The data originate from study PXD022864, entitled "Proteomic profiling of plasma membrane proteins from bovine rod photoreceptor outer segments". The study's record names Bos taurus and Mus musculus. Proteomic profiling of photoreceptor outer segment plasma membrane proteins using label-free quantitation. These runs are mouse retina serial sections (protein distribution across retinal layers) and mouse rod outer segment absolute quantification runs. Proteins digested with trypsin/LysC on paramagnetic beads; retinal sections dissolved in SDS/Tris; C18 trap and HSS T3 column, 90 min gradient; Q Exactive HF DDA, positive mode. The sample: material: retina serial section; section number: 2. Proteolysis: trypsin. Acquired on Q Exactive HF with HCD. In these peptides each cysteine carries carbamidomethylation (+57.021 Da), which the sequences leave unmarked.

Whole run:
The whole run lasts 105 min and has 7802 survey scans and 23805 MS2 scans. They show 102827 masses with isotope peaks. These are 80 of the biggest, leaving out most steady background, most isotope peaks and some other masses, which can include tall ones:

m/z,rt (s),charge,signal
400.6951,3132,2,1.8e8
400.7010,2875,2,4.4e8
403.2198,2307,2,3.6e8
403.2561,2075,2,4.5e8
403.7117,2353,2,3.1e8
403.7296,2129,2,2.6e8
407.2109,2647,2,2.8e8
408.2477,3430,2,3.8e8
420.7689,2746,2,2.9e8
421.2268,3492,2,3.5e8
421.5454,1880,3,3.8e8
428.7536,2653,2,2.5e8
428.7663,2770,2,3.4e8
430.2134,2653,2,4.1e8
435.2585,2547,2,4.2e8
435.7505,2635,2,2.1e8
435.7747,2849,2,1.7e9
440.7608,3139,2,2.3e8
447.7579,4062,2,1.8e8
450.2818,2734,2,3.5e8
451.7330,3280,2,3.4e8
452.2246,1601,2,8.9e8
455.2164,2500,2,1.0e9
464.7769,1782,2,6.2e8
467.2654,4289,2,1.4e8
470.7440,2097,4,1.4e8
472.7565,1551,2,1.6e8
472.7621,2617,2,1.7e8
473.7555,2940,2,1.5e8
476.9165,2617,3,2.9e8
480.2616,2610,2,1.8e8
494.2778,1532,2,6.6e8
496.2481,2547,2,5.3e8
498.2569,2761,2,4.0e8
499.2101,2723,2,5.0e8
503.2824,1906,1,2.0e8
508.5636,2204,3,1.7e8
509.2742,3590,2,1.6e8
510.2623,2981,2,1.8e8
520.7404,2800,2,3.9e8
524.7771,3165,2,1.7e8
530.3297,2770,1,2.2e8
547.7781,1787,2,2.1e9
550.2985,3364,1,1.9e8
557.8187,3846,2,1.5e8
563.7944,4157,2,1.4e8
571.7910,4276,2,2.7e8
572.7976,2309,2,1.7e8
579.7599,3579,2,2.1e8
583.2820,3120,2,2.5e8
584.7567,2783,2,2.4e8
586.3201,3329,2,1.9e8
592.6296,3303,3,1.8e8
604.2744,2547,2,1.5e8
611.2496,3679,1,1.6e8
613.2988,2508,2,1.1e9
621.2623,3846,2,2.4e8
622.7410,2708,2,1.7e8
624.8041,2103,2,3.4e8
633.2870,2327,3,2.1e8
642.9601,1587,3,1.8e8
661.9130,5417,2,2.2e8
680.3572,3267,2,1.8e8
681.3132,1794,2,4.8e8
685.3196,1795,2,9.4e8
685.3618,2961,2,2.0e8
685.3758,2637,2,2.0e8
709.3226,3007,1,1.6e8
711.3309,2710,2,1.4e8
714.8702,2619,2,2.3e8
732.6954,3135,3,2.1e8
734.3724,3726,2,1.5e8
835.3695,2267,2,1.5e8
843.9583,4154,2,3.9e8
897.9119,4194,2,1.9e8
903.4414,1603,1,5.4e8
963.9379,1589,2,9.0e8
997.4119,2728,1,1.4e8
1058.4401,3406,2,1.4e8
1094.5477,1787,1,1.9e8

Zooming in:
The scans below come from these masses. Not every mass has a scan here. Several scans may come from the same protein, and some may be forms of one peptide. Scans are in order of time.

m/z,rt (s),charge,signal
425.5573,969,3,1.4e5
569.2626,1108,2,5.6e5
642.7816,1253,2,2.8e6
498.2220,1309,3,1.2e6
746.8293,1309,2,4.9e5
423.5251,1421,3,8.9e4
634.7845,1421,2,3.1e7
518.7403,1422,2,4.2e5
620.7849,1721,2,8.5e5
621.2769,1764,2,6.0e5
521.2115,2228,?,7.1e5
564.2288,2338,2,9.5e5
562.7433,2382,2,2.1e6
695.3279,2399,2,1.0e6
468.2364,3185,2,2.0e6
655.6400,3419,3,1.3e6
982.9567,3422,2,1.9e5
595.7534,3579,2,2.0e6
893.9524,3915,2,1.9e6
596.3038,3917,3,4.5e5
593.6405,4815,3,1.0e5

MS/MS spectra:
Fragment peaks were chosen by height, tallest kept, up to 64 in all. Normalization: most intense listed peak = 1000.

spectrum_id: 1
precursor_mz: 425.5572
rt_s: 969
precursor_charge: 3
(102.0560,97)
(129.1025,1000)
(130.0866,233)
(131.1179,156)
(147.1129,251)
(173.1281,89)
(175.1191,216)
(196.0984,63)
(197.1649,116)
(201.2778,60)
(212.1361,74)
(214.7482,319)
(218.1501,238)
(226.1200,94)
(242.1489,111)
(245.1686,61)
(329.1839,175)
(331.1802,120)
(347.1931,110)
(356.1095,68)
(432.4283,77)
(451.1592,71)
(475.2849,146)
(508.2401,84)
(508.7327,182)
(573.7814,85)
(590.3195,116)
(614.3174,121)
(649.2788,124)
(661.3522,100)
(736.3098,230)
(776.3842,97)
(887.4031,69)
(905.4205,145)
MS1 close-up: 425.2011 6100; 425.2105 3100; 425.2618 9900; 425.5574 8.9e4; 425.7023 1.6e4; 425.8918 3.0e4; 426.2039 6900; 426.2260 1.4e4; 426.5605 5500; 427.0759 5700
Ions assigned:
129.1025 y1-H2O
147.1129 y1
218.1501 y2
130.0866 y1-NH3
508.7327 y9-NH3^2
329.1839 y3-H2O
475.2849 y4
905.4205 y8
614.3174 b5
331.1802 y6^2
590.3195 y5
242.1489 internal LQ
347.1931 y3
661.3522 y6
102.0560 imm. E
776.3842 y7
573.7814 y10^2
508.2401 y9-H2O^2
887.4031 y8-H2O
Top candidate: KLQEDADKEAK (confidence 0.99)

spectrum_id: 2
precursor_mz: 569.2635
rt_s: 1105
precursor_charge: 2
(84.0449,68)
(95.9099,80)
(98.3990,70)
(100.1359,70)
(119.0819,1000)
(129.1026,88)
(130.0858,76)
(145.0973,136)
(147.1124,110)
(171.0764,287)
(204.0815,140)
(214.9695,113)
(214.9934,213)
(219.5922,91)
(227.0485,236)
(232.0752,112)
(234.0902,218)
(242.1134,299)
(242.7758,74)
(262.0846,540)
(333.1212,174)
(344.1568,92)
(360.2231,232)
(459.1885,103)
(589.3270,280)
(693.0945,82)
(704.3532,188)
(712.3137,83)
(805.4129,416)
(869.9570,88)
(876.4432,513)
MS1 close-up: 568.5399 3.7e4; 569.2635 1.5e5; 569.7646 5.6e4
Ions assigned:
262.0846 b2
876.4432 y8
589.3270 y5
360.2231 y3
234.0902 a2
704.3532 y6
333.1212 b3
204.0815 internal CA-CO
232.0752 internal CA
147.1124 y1
344.1568 internal TQN
129.1026 y1-H2O
130.0858 y1-NH3
84.0449 imm. Q-NH3
Top candidate: TCATDTQNVK (confidence 0.99)

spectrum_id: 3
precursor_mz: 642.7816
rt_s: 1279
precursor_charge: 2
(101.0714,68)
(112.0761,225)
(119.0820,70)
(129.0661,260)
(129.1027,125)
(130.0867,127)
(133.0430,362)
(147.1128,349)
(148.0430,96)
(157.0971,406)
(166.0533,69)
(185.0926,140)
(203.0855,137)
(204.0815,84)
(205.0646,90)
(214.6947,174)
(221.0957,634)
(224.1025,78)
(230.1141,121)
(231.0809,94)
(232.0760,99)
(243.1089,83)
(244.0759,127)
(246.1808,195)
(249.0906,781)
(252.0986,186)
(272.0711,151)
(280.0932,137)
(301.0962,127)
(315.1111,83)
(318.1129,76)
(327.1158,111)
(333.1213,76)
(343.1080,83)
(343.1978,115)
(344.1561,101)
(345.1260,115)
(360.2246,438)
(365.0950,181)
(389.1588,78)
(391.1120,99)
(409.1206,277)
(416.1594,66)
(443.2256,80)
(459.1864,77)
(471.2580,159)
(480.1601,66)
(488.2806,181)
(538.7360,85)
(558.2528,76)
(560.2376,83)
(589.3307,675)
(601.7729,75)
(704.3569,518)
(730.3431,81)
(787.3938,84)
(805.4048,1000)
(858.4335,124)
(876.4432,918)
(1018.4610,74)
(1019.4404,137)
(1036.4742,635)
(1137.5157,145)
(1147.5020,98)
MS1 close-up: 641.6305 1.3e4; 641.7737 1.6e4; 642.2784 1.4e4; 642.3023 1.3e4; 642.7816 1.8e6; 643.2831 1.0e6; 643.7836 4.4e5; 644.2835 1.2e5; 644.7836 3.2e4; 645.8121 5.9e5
Against scan 2, the neutral mass is about 147.04 Da heavier. Recurring here: that scan's y1, y3, y5, y6 and y8. Shifted by that mass: that scan's b2 to 409.1206 (b3 here), b3 to 480.1601 (b4 here).
Ions assigned:
805.4048 y7
876.4432 y8
249.0906 b2
589.3307 y5
1036.4742 y9
221.0957 a2
704.3569 y6
360.2246 y3
133.0430 imm. C(cam)
147.1128 y1
409.1206 b3
246.1808 y2
488.2806 y4
471.2580 y4-NH3
1137.5157 y10
185.0926 b2-CH4SO
1019.4404 y9-NH3
130.0867 y1-NH3
129.1027 y1-H2O
858.4335 y8-H2O
230.1141 internal TQ
343.1978 y3-NH3
344.1561 internal TQN
391.1120 b3-H2O
232.0760 internal CA
231.0809 b2-H2O
787.3938 y7-H2O
204.0815 internal CA-CO
243.1089 internal QN
315.1111 internal TCA-H2O
443.2256 internal TQNV
459.1864 internal DTQN
333.1213 internal TCA
1018.4610 y9-H2O
101.0714 imm. Q
480.1601 b4
416.1594 b4-CH4SO
Top candidate: M(+15.99)TCATDTQNVK (confidence 0.99)

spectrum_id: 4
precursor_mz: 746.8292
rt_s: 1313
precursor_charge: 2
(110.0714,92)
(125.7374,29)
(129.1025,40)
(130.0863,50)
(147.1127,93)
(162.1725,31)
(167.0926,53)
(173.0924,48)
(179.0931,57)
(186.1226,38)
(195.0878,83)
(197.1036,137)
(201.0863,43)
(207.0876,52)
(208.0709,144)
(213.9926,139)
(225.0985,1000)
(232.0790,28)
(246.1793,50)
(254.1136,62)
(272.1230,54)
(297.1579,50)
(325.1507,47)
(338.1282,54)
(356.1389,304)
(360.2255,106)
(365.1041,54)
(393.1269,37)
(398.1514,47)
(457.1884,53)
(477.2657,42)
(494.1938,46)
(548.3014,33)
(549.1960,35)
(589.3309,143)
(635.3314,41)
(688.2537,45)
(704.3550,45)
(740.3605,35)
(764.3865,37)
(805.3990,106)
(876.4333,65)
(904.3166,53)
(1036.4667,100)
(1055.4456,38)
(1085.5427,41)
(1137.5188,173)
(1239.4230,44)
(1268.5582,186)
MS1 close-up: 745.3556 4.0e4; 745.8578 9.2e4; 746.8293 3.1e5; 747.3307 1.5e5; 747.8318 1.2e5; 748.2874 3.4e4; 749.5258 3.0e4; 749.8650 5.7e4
Relative to scan 2, this peptide measures about 355.13 Da heavier. Shared peaks include scan 2's y1, y3, y5, y6 and y8. Shifted by that mass: that scan's b3 to 688.2537 (b6 here).
Ions assigned:
225.0985 b2
356.1389 b3
1268.5582 y11
1137.5188 y10
589.3309 y5
197.1036 a2
805.3990 y7
360.2255 y3
1036.4667 y9
147.1127 y1
110.0714 imm. H
876.4333 y8
338.1282 b3-H2O
457.1884 b4
904.3166 b8
207.0876 b2-H2O
246.1793 y2
130.0863 y1-NH3
173.0924 internal AT
494.1938 b9-H2O^2
704.3550 y6
688.2537 b6
129.1025 y1-H2O
393.1269 internal MTC
Top candidate: SHMTCATDTQNVK (confidence 0.99)

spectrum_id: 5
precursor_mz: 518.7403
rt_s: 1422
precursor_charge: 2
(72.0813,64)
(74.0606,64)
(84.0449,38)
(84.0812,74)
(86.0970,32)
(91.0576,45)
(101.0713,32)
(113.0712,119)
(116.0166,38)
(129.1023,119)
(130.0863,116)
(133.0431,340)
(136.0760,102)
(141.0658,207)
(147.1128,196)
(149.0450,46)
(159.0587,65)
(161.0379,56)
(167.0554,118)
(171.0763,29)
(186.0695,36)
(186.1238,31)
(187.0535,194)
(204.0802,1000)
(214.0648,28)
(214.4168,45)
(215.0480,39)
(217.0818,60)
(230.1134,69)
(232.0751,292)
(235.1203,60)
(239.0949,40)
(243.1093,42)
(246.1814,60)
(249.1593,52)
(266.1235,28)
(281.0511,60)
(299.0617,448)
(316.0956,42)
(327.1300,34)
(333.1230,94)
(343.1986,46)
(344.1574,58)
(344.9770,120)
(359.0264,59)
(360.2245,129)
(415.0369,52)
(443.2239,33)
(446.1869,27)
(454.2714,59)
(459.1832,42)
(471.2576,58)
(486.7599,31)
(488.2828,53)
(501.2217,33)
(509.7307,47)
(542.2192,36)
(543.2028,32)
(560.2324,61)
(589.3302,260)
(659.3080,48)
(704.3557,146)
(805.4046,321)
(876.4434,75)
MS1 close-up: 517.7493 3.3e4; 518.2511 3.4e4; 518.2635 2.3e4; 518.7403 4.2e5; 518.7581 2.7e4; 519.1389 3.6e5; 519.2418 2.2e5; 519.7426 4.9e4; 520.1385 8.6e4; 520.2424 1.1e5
Compared with scan 2, this peptide measures about 101.05 Da lighter. Recurring here: scan 2's y1, y3, y5, y6 and y8. Shifted by that mass: scan 2's b3 to 232.0751 (b2 here).
Ions assigned:
204.0802 a2
133.0431 a1
805.4046 y7
232.0751 b2
589.3302 y5
147.1128 y1
704.3557 y6
360.2245 y3
129.1023 y1-H2O
130.0863 y1-NH3
333.1230 b3
876.4434 y8
84.0812 imm. K-NH3
230.1134 internal TQ
74.0606 imm. T
72.0813 imm. V
217.0818 internal TD
246.1814 y2
471.2576 y4-NH3
344.1574 internal TQN
488.2828 y4
509.7307 prec-H2O^2
343.1986 y3-NH3
243.1093 internal QN
459.1832 internal DTQN
84.0449 imm. Q-NH3
443.2239 internal TQNV
101.0713 imm. Q
214.0648 b2-H2O
446.1869 internal TDTQ
Top candidate: CATDTQNVK (confidence 0.99)

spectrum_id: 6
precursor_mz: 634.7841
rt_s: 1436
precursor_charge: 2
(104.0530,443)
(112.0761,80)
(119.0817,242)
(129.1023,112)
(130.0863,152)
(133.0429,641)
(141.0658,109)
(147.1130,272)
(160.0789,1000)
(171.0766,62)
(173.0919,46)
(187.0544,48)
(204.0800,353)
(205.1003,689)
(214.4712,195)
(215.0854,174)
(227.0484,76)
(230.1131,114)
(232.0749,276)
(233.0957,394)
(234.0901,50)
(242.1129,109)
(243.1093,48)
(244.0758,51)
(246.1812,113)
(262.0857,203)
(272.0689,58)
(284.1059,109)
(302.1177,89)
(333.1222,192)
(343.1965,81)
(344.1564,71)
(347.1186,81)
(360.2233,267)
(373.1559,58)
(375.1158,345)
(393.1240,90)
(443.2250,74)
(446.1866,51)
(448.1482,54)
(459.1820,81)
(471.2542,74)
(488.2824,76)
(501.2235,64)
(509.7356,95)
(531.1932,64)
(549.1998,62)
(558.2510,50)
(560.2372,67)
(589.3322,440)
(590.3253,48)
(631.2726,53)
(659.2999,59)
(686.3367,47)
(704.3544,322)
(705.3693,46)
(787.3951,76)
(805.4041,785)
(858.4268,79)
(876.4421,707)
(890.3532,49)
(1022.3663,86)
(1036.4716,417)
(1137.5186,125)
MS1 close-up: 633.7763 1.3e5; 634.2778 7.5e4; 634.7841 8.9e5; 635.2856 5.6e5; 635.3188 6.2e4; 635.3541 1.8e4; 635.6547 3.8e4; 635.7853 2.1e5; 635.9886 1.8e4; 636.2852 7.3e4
Against scan 3, this peptide measures about 16.00 Da lighter. The peaks in common include that scan's y3, y4, y5, y6, y7, y8, y9 and y10. Shifted by that mass: scan 3's b2 to 233.0957, b3 to 393.1240.
Ions assigned:
805.4041 y7
876.4421 y8
205.1003 a2
133.0429 imm. C(cam)
104.0530 imm. M
589.3322 y5
1036.4716 y9
233.0957 b2
204.0800 internal CA-CO
375.1158 b3-H2O
704.3544 y6
232.0749 internal CA
147.1130 y1
360.2233 y3
262.0857 internal TC
333.1222 internal TCA
215.0854 b2-H2O
130.0863 y1-NH3
1137.5186 y10
230.1131 internal TQ
246.1812 y2
129.1023 y1-H2O
509.7356 y9-H2O^2
393.1240 b3
343.1965 y3-NH3
459.1820 internal DTQN
858.4268 y8-H2O
488.2824 y4
787.3951 y7-H2O
471.2542 y4-NH3
443.2250 internal TQNV
344.1564 internal TQN
448.1482 internal CATD
446.1866 internal TDTQ
244.0758 internal TC-H2O
234.0901 internal TC-CO
243.1093 internal QN
173.0919 internal AT
Top candidate: MTCATDTQNVK (confidence 0.99)

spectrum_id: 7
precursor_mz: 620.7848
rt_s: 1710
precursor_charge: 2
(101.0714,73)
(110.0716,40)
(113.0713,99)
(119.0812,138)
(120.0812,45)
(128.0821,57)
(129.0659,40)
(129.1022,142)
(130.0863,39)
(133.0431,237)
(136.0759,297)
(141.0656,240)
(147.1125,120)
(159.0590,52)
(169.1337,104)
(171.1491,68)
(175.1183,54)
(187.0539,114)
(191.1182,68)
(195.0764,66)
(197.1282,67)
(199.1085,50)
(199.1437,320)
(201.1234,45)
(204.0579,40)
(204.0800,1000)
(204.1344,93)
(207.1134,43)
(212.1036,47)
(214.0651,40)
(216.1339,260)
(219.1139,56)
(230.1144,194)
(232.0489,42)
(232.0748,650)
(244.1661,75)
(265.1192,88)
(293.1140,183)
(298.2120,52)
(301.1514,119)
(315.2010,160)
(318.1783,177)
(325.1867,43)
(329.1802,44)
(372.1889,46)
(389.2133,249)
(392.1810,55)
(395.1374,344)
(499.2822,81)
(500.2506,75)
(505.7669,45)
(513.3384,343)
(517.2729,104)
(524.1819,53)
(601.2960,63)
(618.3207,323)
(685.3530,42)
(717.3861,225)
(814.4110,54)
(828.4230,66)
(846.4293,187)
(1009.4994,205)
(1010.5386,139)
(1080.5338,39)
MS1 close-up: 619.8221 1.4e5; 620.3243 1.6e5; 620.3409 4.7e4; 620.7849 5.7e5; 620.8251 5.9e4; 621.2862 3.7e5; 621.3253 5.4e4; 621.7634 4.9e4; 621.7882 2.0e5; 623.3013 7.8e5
Ions assigned:
204.0800 a2
232.0748 b2
395.1374 b3
618.3207 y6
136.0759 imm. Y
389.2133 y4
133.0431 a1
717.3861 y7
1009.4994 y9
230.1144 internal TQ
846.4293 y8
293.1140 internal YE
318.1783 y3
129.1022 y1-H2O
147.1125 y1
301.1514 y3-NH3
517.2729 y5
204.1344 y2
265.1192 internal YE-CO
500.2506 y5-NH3
101.0714 imm. Q
828.4230 y8-H2O
601.2960 y6-NH3
392.1810 internal YEV
524.1819 b4
212.1036 internal TQ-H2O
372.1889 y4-NH3
201.1234 internal VT
329.1802 internal VTQ
214.0651 b2-H2O
130.0863 y1-NH3
1080.5338 y10
Top candidate: CAYEVTQANGK (confidence 0.99)

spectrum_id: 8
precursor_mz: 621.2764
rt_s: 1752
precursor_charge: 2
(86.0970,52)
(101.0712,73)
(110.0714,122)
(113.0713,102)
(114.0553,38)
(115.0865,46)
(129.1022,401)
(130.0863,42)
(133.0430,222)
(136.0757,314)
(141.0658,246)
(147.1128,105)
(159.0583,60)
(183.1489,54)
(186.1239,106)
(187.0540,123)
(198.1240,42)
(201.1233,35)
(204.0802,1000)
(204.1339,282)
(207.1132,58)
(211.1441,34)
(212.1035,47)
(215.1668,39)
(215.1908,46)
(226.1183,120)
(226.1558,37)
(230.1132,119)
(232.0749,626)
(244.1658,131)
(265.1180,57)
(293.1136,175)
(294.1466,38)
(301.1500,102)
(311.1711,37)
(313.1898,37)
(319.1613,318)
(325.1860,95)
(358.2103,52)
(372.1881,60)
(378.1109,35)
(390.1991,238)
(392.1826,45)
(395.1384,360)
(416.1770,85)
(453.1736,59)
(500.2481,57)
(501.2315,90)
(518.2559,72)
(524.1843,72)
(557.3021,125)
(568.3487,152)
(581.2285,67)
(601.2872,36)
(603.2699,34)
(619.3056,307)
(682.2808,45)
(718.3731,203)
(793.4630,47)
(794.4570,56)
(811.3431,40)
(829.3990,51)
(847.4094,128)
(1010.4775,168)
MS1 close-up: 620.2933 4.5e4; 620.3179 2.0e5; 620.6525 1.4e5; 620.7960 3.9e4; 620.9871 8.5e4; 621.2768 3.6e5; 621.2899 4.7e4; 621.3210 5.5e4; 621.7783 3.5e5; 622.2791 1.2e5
Against scan 7, the neutral mass is about 0.98 Da heavier. Shared peaks include scan 7's b2, b3, b4, y1 and y2. Shifted by that mass: scan 7's y3 to 319.1613, y4 to 390.1991, y5 to 518.2559, y6 to 619.3056, y7 to 718.3731.
Ions assigned:
204.0802 a2
232.0749 b2
129.1022 y1-H2O
395.1384 b3
319.1613 y3
136.0757 imm. Y
619.3056 y6
204.1339 y2
390.1991 y4
133.0430 a1
718.3731 y7
293.1136 internal YE
1010.4775 y9
847.4094 y8
230.1132 internal TQ
186.1239 y2-H2O
147.1128 y1
301.1500 y6-H2O^2
501.2315 y5-NH3
416.1770 internal TQAN(+0.98)
101.0712 imm. Q
518.2559 y5
524.1843 b4
372.1881 y4-H2O
265.1180 internal YE-CO
829.3990 y8-H2O
212.1035 internal TQ-H2O
392.1826 internal YEV
130.0863 y1-NH3
601.2872 y6-H2O
201.1233 internal VT
Top candidate: CAYEVTQAN(+0.98)GK (confidence 0.99)

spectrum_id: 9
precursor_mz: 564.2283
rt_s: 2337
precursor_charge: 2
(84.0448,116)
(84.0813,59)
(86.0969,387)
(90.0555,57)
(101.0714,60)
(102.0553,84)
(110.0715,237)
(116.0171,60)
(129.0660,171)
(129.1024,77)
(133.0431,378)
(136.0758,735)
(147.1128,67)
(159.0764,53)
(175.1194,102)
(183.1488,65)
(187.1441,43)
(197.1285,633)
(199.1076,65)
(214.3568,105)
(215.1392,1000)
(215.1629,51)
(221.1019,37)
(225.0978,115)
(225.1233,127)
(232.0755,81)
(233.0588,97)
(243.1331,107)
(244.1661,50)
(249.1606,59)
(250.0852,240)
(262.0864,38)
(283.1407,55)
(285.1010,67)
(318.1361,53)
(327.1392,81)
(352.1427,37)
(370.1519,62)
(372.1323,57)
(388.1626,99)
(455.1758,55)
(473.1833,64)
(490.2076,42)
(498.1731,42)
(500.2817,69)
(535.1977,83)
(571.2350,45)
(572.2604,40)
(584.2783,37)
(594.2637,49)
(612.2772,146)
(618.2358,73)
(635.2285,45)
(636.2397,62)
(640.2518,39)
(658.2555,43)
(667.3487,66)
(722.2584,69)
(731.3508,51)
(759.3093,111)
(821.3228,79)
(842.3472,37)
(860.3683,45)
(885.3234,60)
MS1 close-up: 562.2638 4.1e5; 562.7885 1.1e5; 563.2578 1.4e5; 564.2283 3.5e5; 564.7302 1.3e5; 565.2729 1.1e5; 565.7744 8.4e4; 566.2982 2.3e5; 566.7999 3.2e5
Ions assigned:
215.1392 a2
136.0758 imm. Y
86.0969 imm. L/I
133.0431 imm. C(cam)
250.0852 y2
110.0715 imm. H
612.2772 b5-H2O
225.1233 b2-H2O
84.0448 imm. E-H2O
225.0978 internal SH
759.3093 b6-H2O
243.1331 b2
388.1626 internal YSH
102.0553 a1
535.1977 internal YSHM(+15.99)
232.0755 y2-H2O
821.3228 y7-CH4SO
722.2584 y6
285.1010 internal HM(+15.99)
473.1833 internal SHM(+15.99)T
370.1519 internal YSH-H2O
885.3234 y7
90.0555 y1
372.1323 internal SHM(+15.99)
860.3683 b7-H2O
635.2285 y5
498.1731 y4
262.0864 internal TC
Top candidate: EIYSHM(+15.99)TCA (confidence 0.99)

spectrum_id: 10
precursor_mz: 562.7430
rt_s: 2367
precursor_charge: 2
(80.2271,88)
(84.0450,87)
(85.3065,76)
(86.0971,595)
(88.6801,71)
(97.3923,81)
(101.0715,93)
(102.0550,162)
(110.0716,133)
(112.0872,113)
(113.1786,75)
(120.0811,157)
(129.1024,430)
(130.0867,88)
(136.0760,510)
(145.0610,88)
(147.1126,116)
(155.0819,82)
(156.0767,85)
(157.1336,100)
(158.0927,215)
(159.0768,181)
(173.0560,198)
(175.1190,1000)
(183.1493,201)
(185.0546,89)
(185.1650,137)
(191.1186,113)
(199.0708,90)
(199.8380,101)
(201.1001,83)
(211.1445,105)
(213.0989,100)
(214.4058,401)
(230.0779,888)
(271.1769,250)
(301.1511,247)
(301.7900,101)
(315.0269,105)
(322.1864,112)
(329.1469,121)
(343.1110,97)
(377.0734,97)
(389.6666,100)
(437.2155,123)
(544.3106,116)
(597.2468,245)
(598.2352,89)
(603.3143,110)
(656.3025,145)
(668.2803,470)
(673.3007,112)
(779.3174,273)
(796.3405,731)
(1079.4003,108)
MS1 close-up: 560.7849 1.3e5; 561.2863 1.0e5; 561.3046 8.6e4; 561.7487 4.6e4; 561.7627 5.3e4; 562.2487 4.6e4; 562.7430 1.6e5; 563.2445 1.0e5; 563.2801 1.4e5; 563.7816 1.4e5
Ions assigned:
175.1190 y1
230.0779 b3
796.3405 y6
668.2803 y5
779.3174 y6-NH3
301.1511 a4
597.2468 y4
158.0927 y1-NH3
173.0560 b2
120.0811 imm. F
437.2155 y3
329.1469 b4
112.0872 imm. R-NH3
389.6666 y6-H2O^2
101.0715 imm. Q
145.0610 a2
84.0450 imm. Q-NH3
Top candidate: DGGVQACFDR (confidence 0.99)

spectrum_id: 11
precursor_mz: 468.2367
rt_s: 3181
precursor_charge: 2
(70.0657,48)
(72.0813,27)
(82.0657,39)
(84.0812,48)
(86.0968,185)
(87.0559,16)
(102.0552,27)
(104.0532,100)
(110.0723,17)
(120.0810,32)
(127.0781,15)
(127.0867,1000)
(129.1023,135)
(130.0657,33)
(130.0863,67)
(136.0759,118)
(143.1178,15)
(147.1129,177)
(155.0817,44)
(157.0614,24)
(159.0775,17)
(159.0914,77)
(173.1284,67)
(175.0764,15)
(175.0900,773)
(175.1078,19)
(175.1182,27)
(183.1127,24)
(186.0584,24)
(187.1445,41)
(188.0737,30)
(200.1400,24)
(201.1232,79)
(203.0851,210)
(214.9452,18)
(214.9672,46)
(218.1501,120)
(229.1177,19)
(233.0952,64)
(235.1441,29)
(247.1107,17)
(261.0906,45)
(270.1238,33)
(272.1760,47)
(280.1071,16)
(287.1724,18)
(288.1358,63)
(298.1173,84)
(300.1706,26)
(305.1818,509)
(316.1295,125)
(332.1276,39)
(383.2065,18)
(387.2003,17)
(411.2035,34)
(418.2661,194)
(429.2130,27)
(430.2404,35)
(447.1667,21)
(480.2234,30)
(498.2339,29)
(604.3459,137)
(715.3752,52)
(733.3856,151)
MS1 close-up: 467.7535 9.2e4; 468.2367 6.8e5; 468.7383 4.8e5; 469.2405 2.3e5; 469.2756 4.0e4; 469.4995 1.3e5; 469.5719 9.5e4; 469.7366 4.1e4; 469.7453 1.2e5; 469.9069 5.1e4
Ions assigned:
175.0900 a2
305.1818 y3
203.0851 b2
418.2661 y4
86.0968 imm. L/I
147.1129 y1
733.3856 y6
604.3459 y5
129.1023 y1-H2O
316.1295 internal EW
218.1501 y2
104.0532 imm. M
298.1173 internal EW-H2O
201.1232 y2-NH3
159.0914 imm. W
130.0863 y1-NH3
233.0952 internal ME-CO
288.1358 internal EW-CO
715.3752 y6-H2O
84.0812 imm. K-NH3
272.1760 internal WI-CO
261.0906 internal ME
332.1276 b3
411.2035 internal EWI-H2O
102.0552 imm. E
429.2130 internal EWI
300.1706 internal WI
200.1400 y2-H2O
447.1667 internal MEW
287.1724 y3-H2O
387.2003 internal WIS
159.0775 internal SA
Top candidate: AMEWISAK (confidence 0.99)

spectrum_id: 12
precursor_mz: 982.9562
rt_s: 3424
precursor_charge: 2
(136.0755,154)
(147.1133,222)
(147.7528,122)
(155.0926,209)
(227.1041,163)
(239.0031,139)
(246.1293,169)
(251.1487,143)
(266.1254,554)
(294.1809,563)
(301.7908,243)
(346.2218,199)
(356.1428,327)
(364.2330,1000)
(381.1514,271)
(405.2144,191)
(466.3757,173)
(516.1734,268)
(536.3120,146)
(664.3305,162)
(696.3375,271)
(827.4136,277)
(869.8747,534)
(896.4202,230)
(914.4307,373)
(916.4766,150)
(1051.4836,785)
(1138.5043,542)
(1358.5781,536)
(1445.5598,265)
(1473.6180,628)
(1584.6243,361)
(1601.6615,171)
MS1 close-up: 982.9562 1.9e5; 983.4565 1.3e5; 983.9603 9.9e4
Ions assigned:
364.2330 b3
1051.4836 y8
1473.6180 y12
294.1809 y2
266.1254 internal HQ
1138.5043 y9
1358.5781 y11
869.8747 y14^2
914.4307 b8
1584.6243 y13-NH3
356.1428 internal PEE
827.4136 b7
696.3375 y5
381.1514 internal HQD
516.1734 internal PEEC
896.4202 b8-H2O
147.1133 y1
346.2218 b3-H2O
405.2144 y3-H2O
1601.6615 y13
227.1041 internal PE
664.3305 b6
136.0755 imm. Y
536.3120 y4
251.1487 internal IH
Top candidate: IIHQDGYSPEECLEFK (confidence 0.99)

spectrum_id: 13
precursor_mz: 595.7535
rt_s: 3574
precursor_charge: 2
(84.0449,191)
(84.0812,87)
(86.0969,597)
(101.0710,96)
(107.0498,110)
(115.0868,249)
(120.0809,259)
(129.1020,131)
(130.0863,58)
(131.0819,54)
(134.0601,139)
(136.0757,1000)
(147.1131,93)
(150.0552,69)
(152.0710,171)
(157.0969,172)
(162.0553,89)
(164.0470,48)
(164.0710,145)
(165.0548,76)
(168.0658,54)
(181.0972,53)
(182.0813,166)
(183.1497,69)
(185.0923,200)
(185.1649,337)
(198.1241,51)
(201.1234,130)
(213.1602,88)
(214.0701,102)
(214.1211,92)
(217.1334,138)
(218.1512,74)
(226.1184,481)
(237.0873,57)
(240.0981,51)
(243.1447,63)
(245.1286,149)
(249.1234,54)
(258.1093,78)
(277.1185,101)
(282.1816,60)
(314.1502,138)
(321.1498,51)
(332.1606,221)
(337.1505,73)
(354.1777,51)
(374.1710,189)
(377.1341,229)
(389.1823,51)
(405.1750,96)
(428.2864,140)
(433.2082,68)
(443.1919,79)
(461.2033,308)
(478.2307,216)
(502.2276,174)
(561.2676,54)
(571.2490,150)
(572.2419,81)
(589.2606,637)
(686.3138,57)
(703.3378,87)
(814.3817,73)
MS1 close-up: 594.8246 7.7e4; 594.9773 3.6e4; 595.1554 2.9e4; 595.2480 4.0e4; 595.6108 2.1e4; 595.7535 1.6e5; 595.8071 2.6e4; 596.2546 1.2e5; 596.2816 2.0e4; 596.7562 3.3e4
Ions assigned:
136.0757 imm. Y
86.0969 imm. L/I
461.2033 y4-NH3
478.2307 y4
84.0449 imm. E-H2O
374.1710 y3-NH3
Top candidate: YSM(+15.99)DSLSSER (confidence 0.60)

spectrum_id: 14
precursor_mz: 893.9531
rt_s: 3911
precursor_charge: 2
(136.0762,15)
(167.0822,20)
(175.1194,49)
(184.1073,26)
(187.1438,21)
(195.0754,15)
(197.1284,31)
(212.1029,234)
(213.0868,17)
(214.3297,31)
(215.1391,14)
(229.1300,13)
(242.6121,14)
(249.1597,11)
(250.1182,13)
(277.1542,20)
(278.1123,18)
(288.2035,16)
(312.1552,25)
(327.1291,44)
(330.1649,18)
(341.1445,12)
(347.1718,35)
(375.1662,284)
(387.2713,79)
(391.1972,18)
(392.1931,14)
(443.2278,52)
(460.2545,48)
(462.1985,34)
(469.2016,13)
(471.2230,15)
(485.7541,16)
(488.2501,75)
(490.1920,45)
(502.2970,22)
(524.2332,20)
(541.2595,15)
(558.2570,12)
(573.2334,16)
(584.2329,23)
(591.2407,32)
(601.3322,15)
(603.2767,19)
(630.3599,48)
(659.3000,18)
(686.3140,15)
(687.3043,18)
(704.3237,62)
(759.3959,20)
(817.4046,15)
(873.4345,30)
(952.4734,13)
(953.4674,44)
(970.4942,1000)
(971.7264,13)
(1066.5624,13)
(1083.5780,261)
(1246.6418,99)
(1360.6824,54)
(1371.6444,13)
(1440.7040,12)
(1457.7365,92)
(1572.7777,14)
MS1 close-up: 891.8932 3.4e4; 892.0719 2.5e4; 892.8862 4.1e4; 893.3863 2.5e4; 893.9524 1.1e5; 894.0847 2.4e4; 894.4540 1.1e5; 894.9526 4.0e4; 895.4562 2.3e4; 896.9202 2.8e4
Ions assigned:
970.4942 y8
375.1662 internal PNY
1083.5780 y9
212.1029 internal PN
1246.6418 y10
1457.7365 y12
387.2713 y3
488.2501 internal PNYL
704.3237 b6
1360.6824 y11
175.1194 y1
630.3599 y5
490.1920 internal DPNY
327.1291 internal DPN
953.4674 y8-NH3
197.1284 b2-H2O
873.4345 y7
184.1073 internal PN-CO
312.1552 b3-H2O
584.2329 internal PNEQD
502.2970 y4
187.1438 a2
759.3959 y6
524.2332 b5-NH3
277.1542 internal YL
278.1123 internal NY
330.1649 b3
391.1972 internal NYL
687.3043 b6-NH3
213.0868 internal DP
288.2035 y2
485.7541 y8^2
541.2595 b5
136.0762 imm. Y
686.3140 b6-H2O
817.4046 b7
1572.7777 y13
215.1391 b2
250.1182 internal NY-CO
952.4734 y8-H2O
469.2016 internal PNEQ
1066.5624 y9-NH3
341.1445 internal PNE
1440.7040 y12-NH3
249.1597 internal YL-CO
Top candidate: ITDPNYLPNEQDVLR (confidence 0.99)

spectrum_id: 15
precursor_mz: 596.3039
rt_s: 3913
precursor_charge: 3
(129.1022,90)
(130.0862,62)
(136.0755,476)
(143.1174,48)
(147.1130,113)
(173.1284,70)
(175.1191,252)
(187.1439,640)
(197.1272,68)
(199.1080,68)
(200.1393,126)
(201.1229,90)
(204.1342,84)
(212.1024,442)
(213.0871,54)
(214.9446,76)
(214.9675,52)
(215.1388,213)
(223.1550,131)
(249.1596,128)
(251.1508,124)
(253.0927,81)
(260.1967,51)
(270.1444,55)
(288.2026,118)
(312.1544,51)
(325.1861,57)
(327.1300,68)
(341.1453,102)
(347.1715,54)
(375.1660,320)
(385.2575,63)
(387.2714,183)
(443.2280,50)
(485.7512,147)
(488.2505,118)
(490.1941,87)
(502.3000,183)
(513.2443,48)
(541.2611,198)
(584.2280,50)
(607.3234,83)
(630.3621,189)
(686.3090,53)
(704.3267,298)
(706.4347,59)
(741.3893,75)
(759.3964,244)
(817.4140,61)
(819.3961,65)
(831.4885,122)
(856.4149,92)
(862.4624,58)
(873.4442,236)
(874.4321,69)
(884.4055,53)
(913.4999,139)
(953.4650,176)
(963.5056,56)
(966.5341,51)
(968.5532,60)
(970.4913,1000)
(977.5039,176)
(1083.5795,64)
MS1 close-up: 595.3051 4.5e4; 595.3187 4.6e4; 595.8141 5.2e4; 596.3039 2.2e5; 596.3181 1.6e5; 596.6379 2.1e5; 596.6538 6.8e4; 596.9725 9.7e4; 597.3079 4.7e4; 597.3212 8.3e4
Same neutral mass as scan 14, at another charge and at about the same time. Recurring here: scan 14's y3, y4, y5, y6, y7, y8, y8^2 and y9.
Ions assigned:
970.4913 y8
187.1439 a2
136.0755 imm. Y
212.1024 internal PN
375.1660 internal PNY
704.3267 b6
175.1191 y1
759.3964 y6
873.4442 y7
215.1388 b2
541.2611 b5
630.3621 y5
502.3000 y4
387.2714 y3
953.4650 y8-NH3
485.7512 y8^2
288.2026 y2
488.2505 internal PNYL
341.1453 internal PNE
856.4149 y7-NH3
490.1941 internal DPNY
741.3893 y6-H2O
327.1300 internal DPN
197.1272 b2-H2O
1083.5795 y9
817.4140 b7
325.1861 internal LPN
213.0871 internal DP
686.3090 b6-H2O
312.1544 b3-H2O
584.2280 internal PNEQD
Top candidate: ITDPNYLPNEQDVLR (confidence 0.99)

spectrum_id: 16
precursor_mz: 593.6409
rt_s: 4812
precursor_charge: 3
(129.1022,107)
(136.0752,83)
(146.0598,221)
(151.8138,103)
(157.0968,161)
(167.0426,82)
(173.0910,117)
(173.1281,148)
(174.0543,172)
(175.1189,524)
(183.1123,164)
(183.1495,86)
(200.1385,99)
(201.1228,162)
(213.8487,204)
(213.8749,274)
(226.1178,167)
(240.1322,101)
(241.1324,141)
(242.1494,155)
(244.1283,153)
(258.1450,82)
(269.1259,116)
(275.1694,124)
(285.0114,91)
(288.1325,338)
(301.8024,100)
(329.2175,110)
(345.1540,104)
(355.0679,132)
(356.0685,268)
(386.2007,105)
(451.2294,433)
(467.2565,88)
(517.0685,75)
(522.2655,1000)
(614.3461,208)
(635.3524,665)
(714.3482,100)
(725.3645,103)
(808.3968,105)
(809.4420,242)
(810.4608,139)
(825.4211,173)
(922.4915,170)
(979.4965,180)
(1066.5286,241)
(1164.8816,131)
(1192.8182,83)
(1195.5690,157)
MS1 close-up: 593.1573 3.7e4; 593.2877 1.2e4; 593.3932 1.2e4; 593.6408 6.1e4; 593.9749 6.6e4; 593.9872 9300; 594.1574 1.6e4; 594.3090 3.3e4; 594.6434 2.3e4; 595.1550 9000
Ions assigned:
522.2655 y4
635.3524 y5
175.1189 y1
451.2294 y3
288.1325 internal PW(+3.99)
1066.5286 y9
979.4965 y8
825.4211 y6
226.1178 y3^2
183.1123 internal SI-H2O
201.1228 internal SI
157.0968 b2
1195.5690 y10
242.1494 internal IQ
244.1283 b3
173.1281 internal SI-CO
129.1022 a2
386.2007 internal GSIQ
808.3968 y6-NH3
345.1540 internal GPW(+3.99)
240.1322 internal GSI-H2O
467.2565 b5-H2O
258.1450 internal GSI
Top candidate: VGSIQVESGPW(+3.99)LAFER (confidence 0.90)

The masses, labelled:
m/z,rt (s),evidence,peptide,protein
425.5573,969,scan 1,KLQEDADKEAK,Gnat2
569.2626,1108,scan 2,TCATDTQNVK,Gnat1 (or a close relative)
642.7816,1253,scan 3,M(+15.99)TCATDTQNVK,Gnat1 (or a close relative)
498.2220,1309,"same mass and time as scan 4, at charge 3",SHMTCATDTQNVK,Gnat1 (or a close relative)
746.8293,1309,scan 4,SHMTCATDTQNVK,Gnat1 (or a close relative)
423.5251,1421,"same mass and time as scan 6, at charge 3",MTCATDTQNVK,Gnat1 (or a close relative)
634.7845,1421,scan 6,MTCATDTQNVK,Gnat1 (or a close relative)
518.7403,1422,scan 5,CATDTQNVK,Gnat1 (or a close relative)
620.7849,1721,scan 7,CAYEVTQANGK,Stxbp1
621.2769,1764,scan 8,CAYEVTQAN(+0.98)GK,Stxbp1
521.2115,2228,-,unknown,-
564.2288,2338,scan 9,EIYSHM(+15.99)TCA,Gnat1 (or a close relative)
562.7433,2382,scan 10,DGGVQACFDR,Gnat2
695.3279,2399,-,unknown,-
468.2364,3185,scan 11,AMEWISAK,Pfkp
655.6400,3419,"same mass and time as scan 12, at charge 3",IIHQDGYSPEECLEFK,Gnat2
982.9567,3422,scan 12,IIHQDGYSPEECLEFK,Gnat2
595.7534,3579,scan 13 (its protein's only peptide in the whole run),YSM(+15.99)DSLSSER (uncertain),"Eomes, if the peptide is right (rests on one peptide)"
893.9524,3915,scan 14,ITDPNYLPNEQDVLR,Gnat2
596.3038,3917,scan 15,ITDPNYLPNEQDVLR,Gnat2
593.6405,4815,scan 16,VGSIQVESGPW(+3.99)LAFER,Crybb3

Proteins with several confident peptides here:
- Scans 1, 10, 12, 14 and 15: 4 peptides of Guanine nucleotide-binding protein G(t) subunit alpha-2 (Gnat2, P50149). These scans cover residues 22-32, 55-70, 133-142 and 162-176 of its 354 residues.
- Scans 2, 3, 4, 5, 6 and 9: 5 peptides of Guanine nucleotide-binding protein G(t) subunit alpha-1 (Gnat1, P20612). These scans cover residues 314-329 of its 350 residues. Each could also come from a close relative.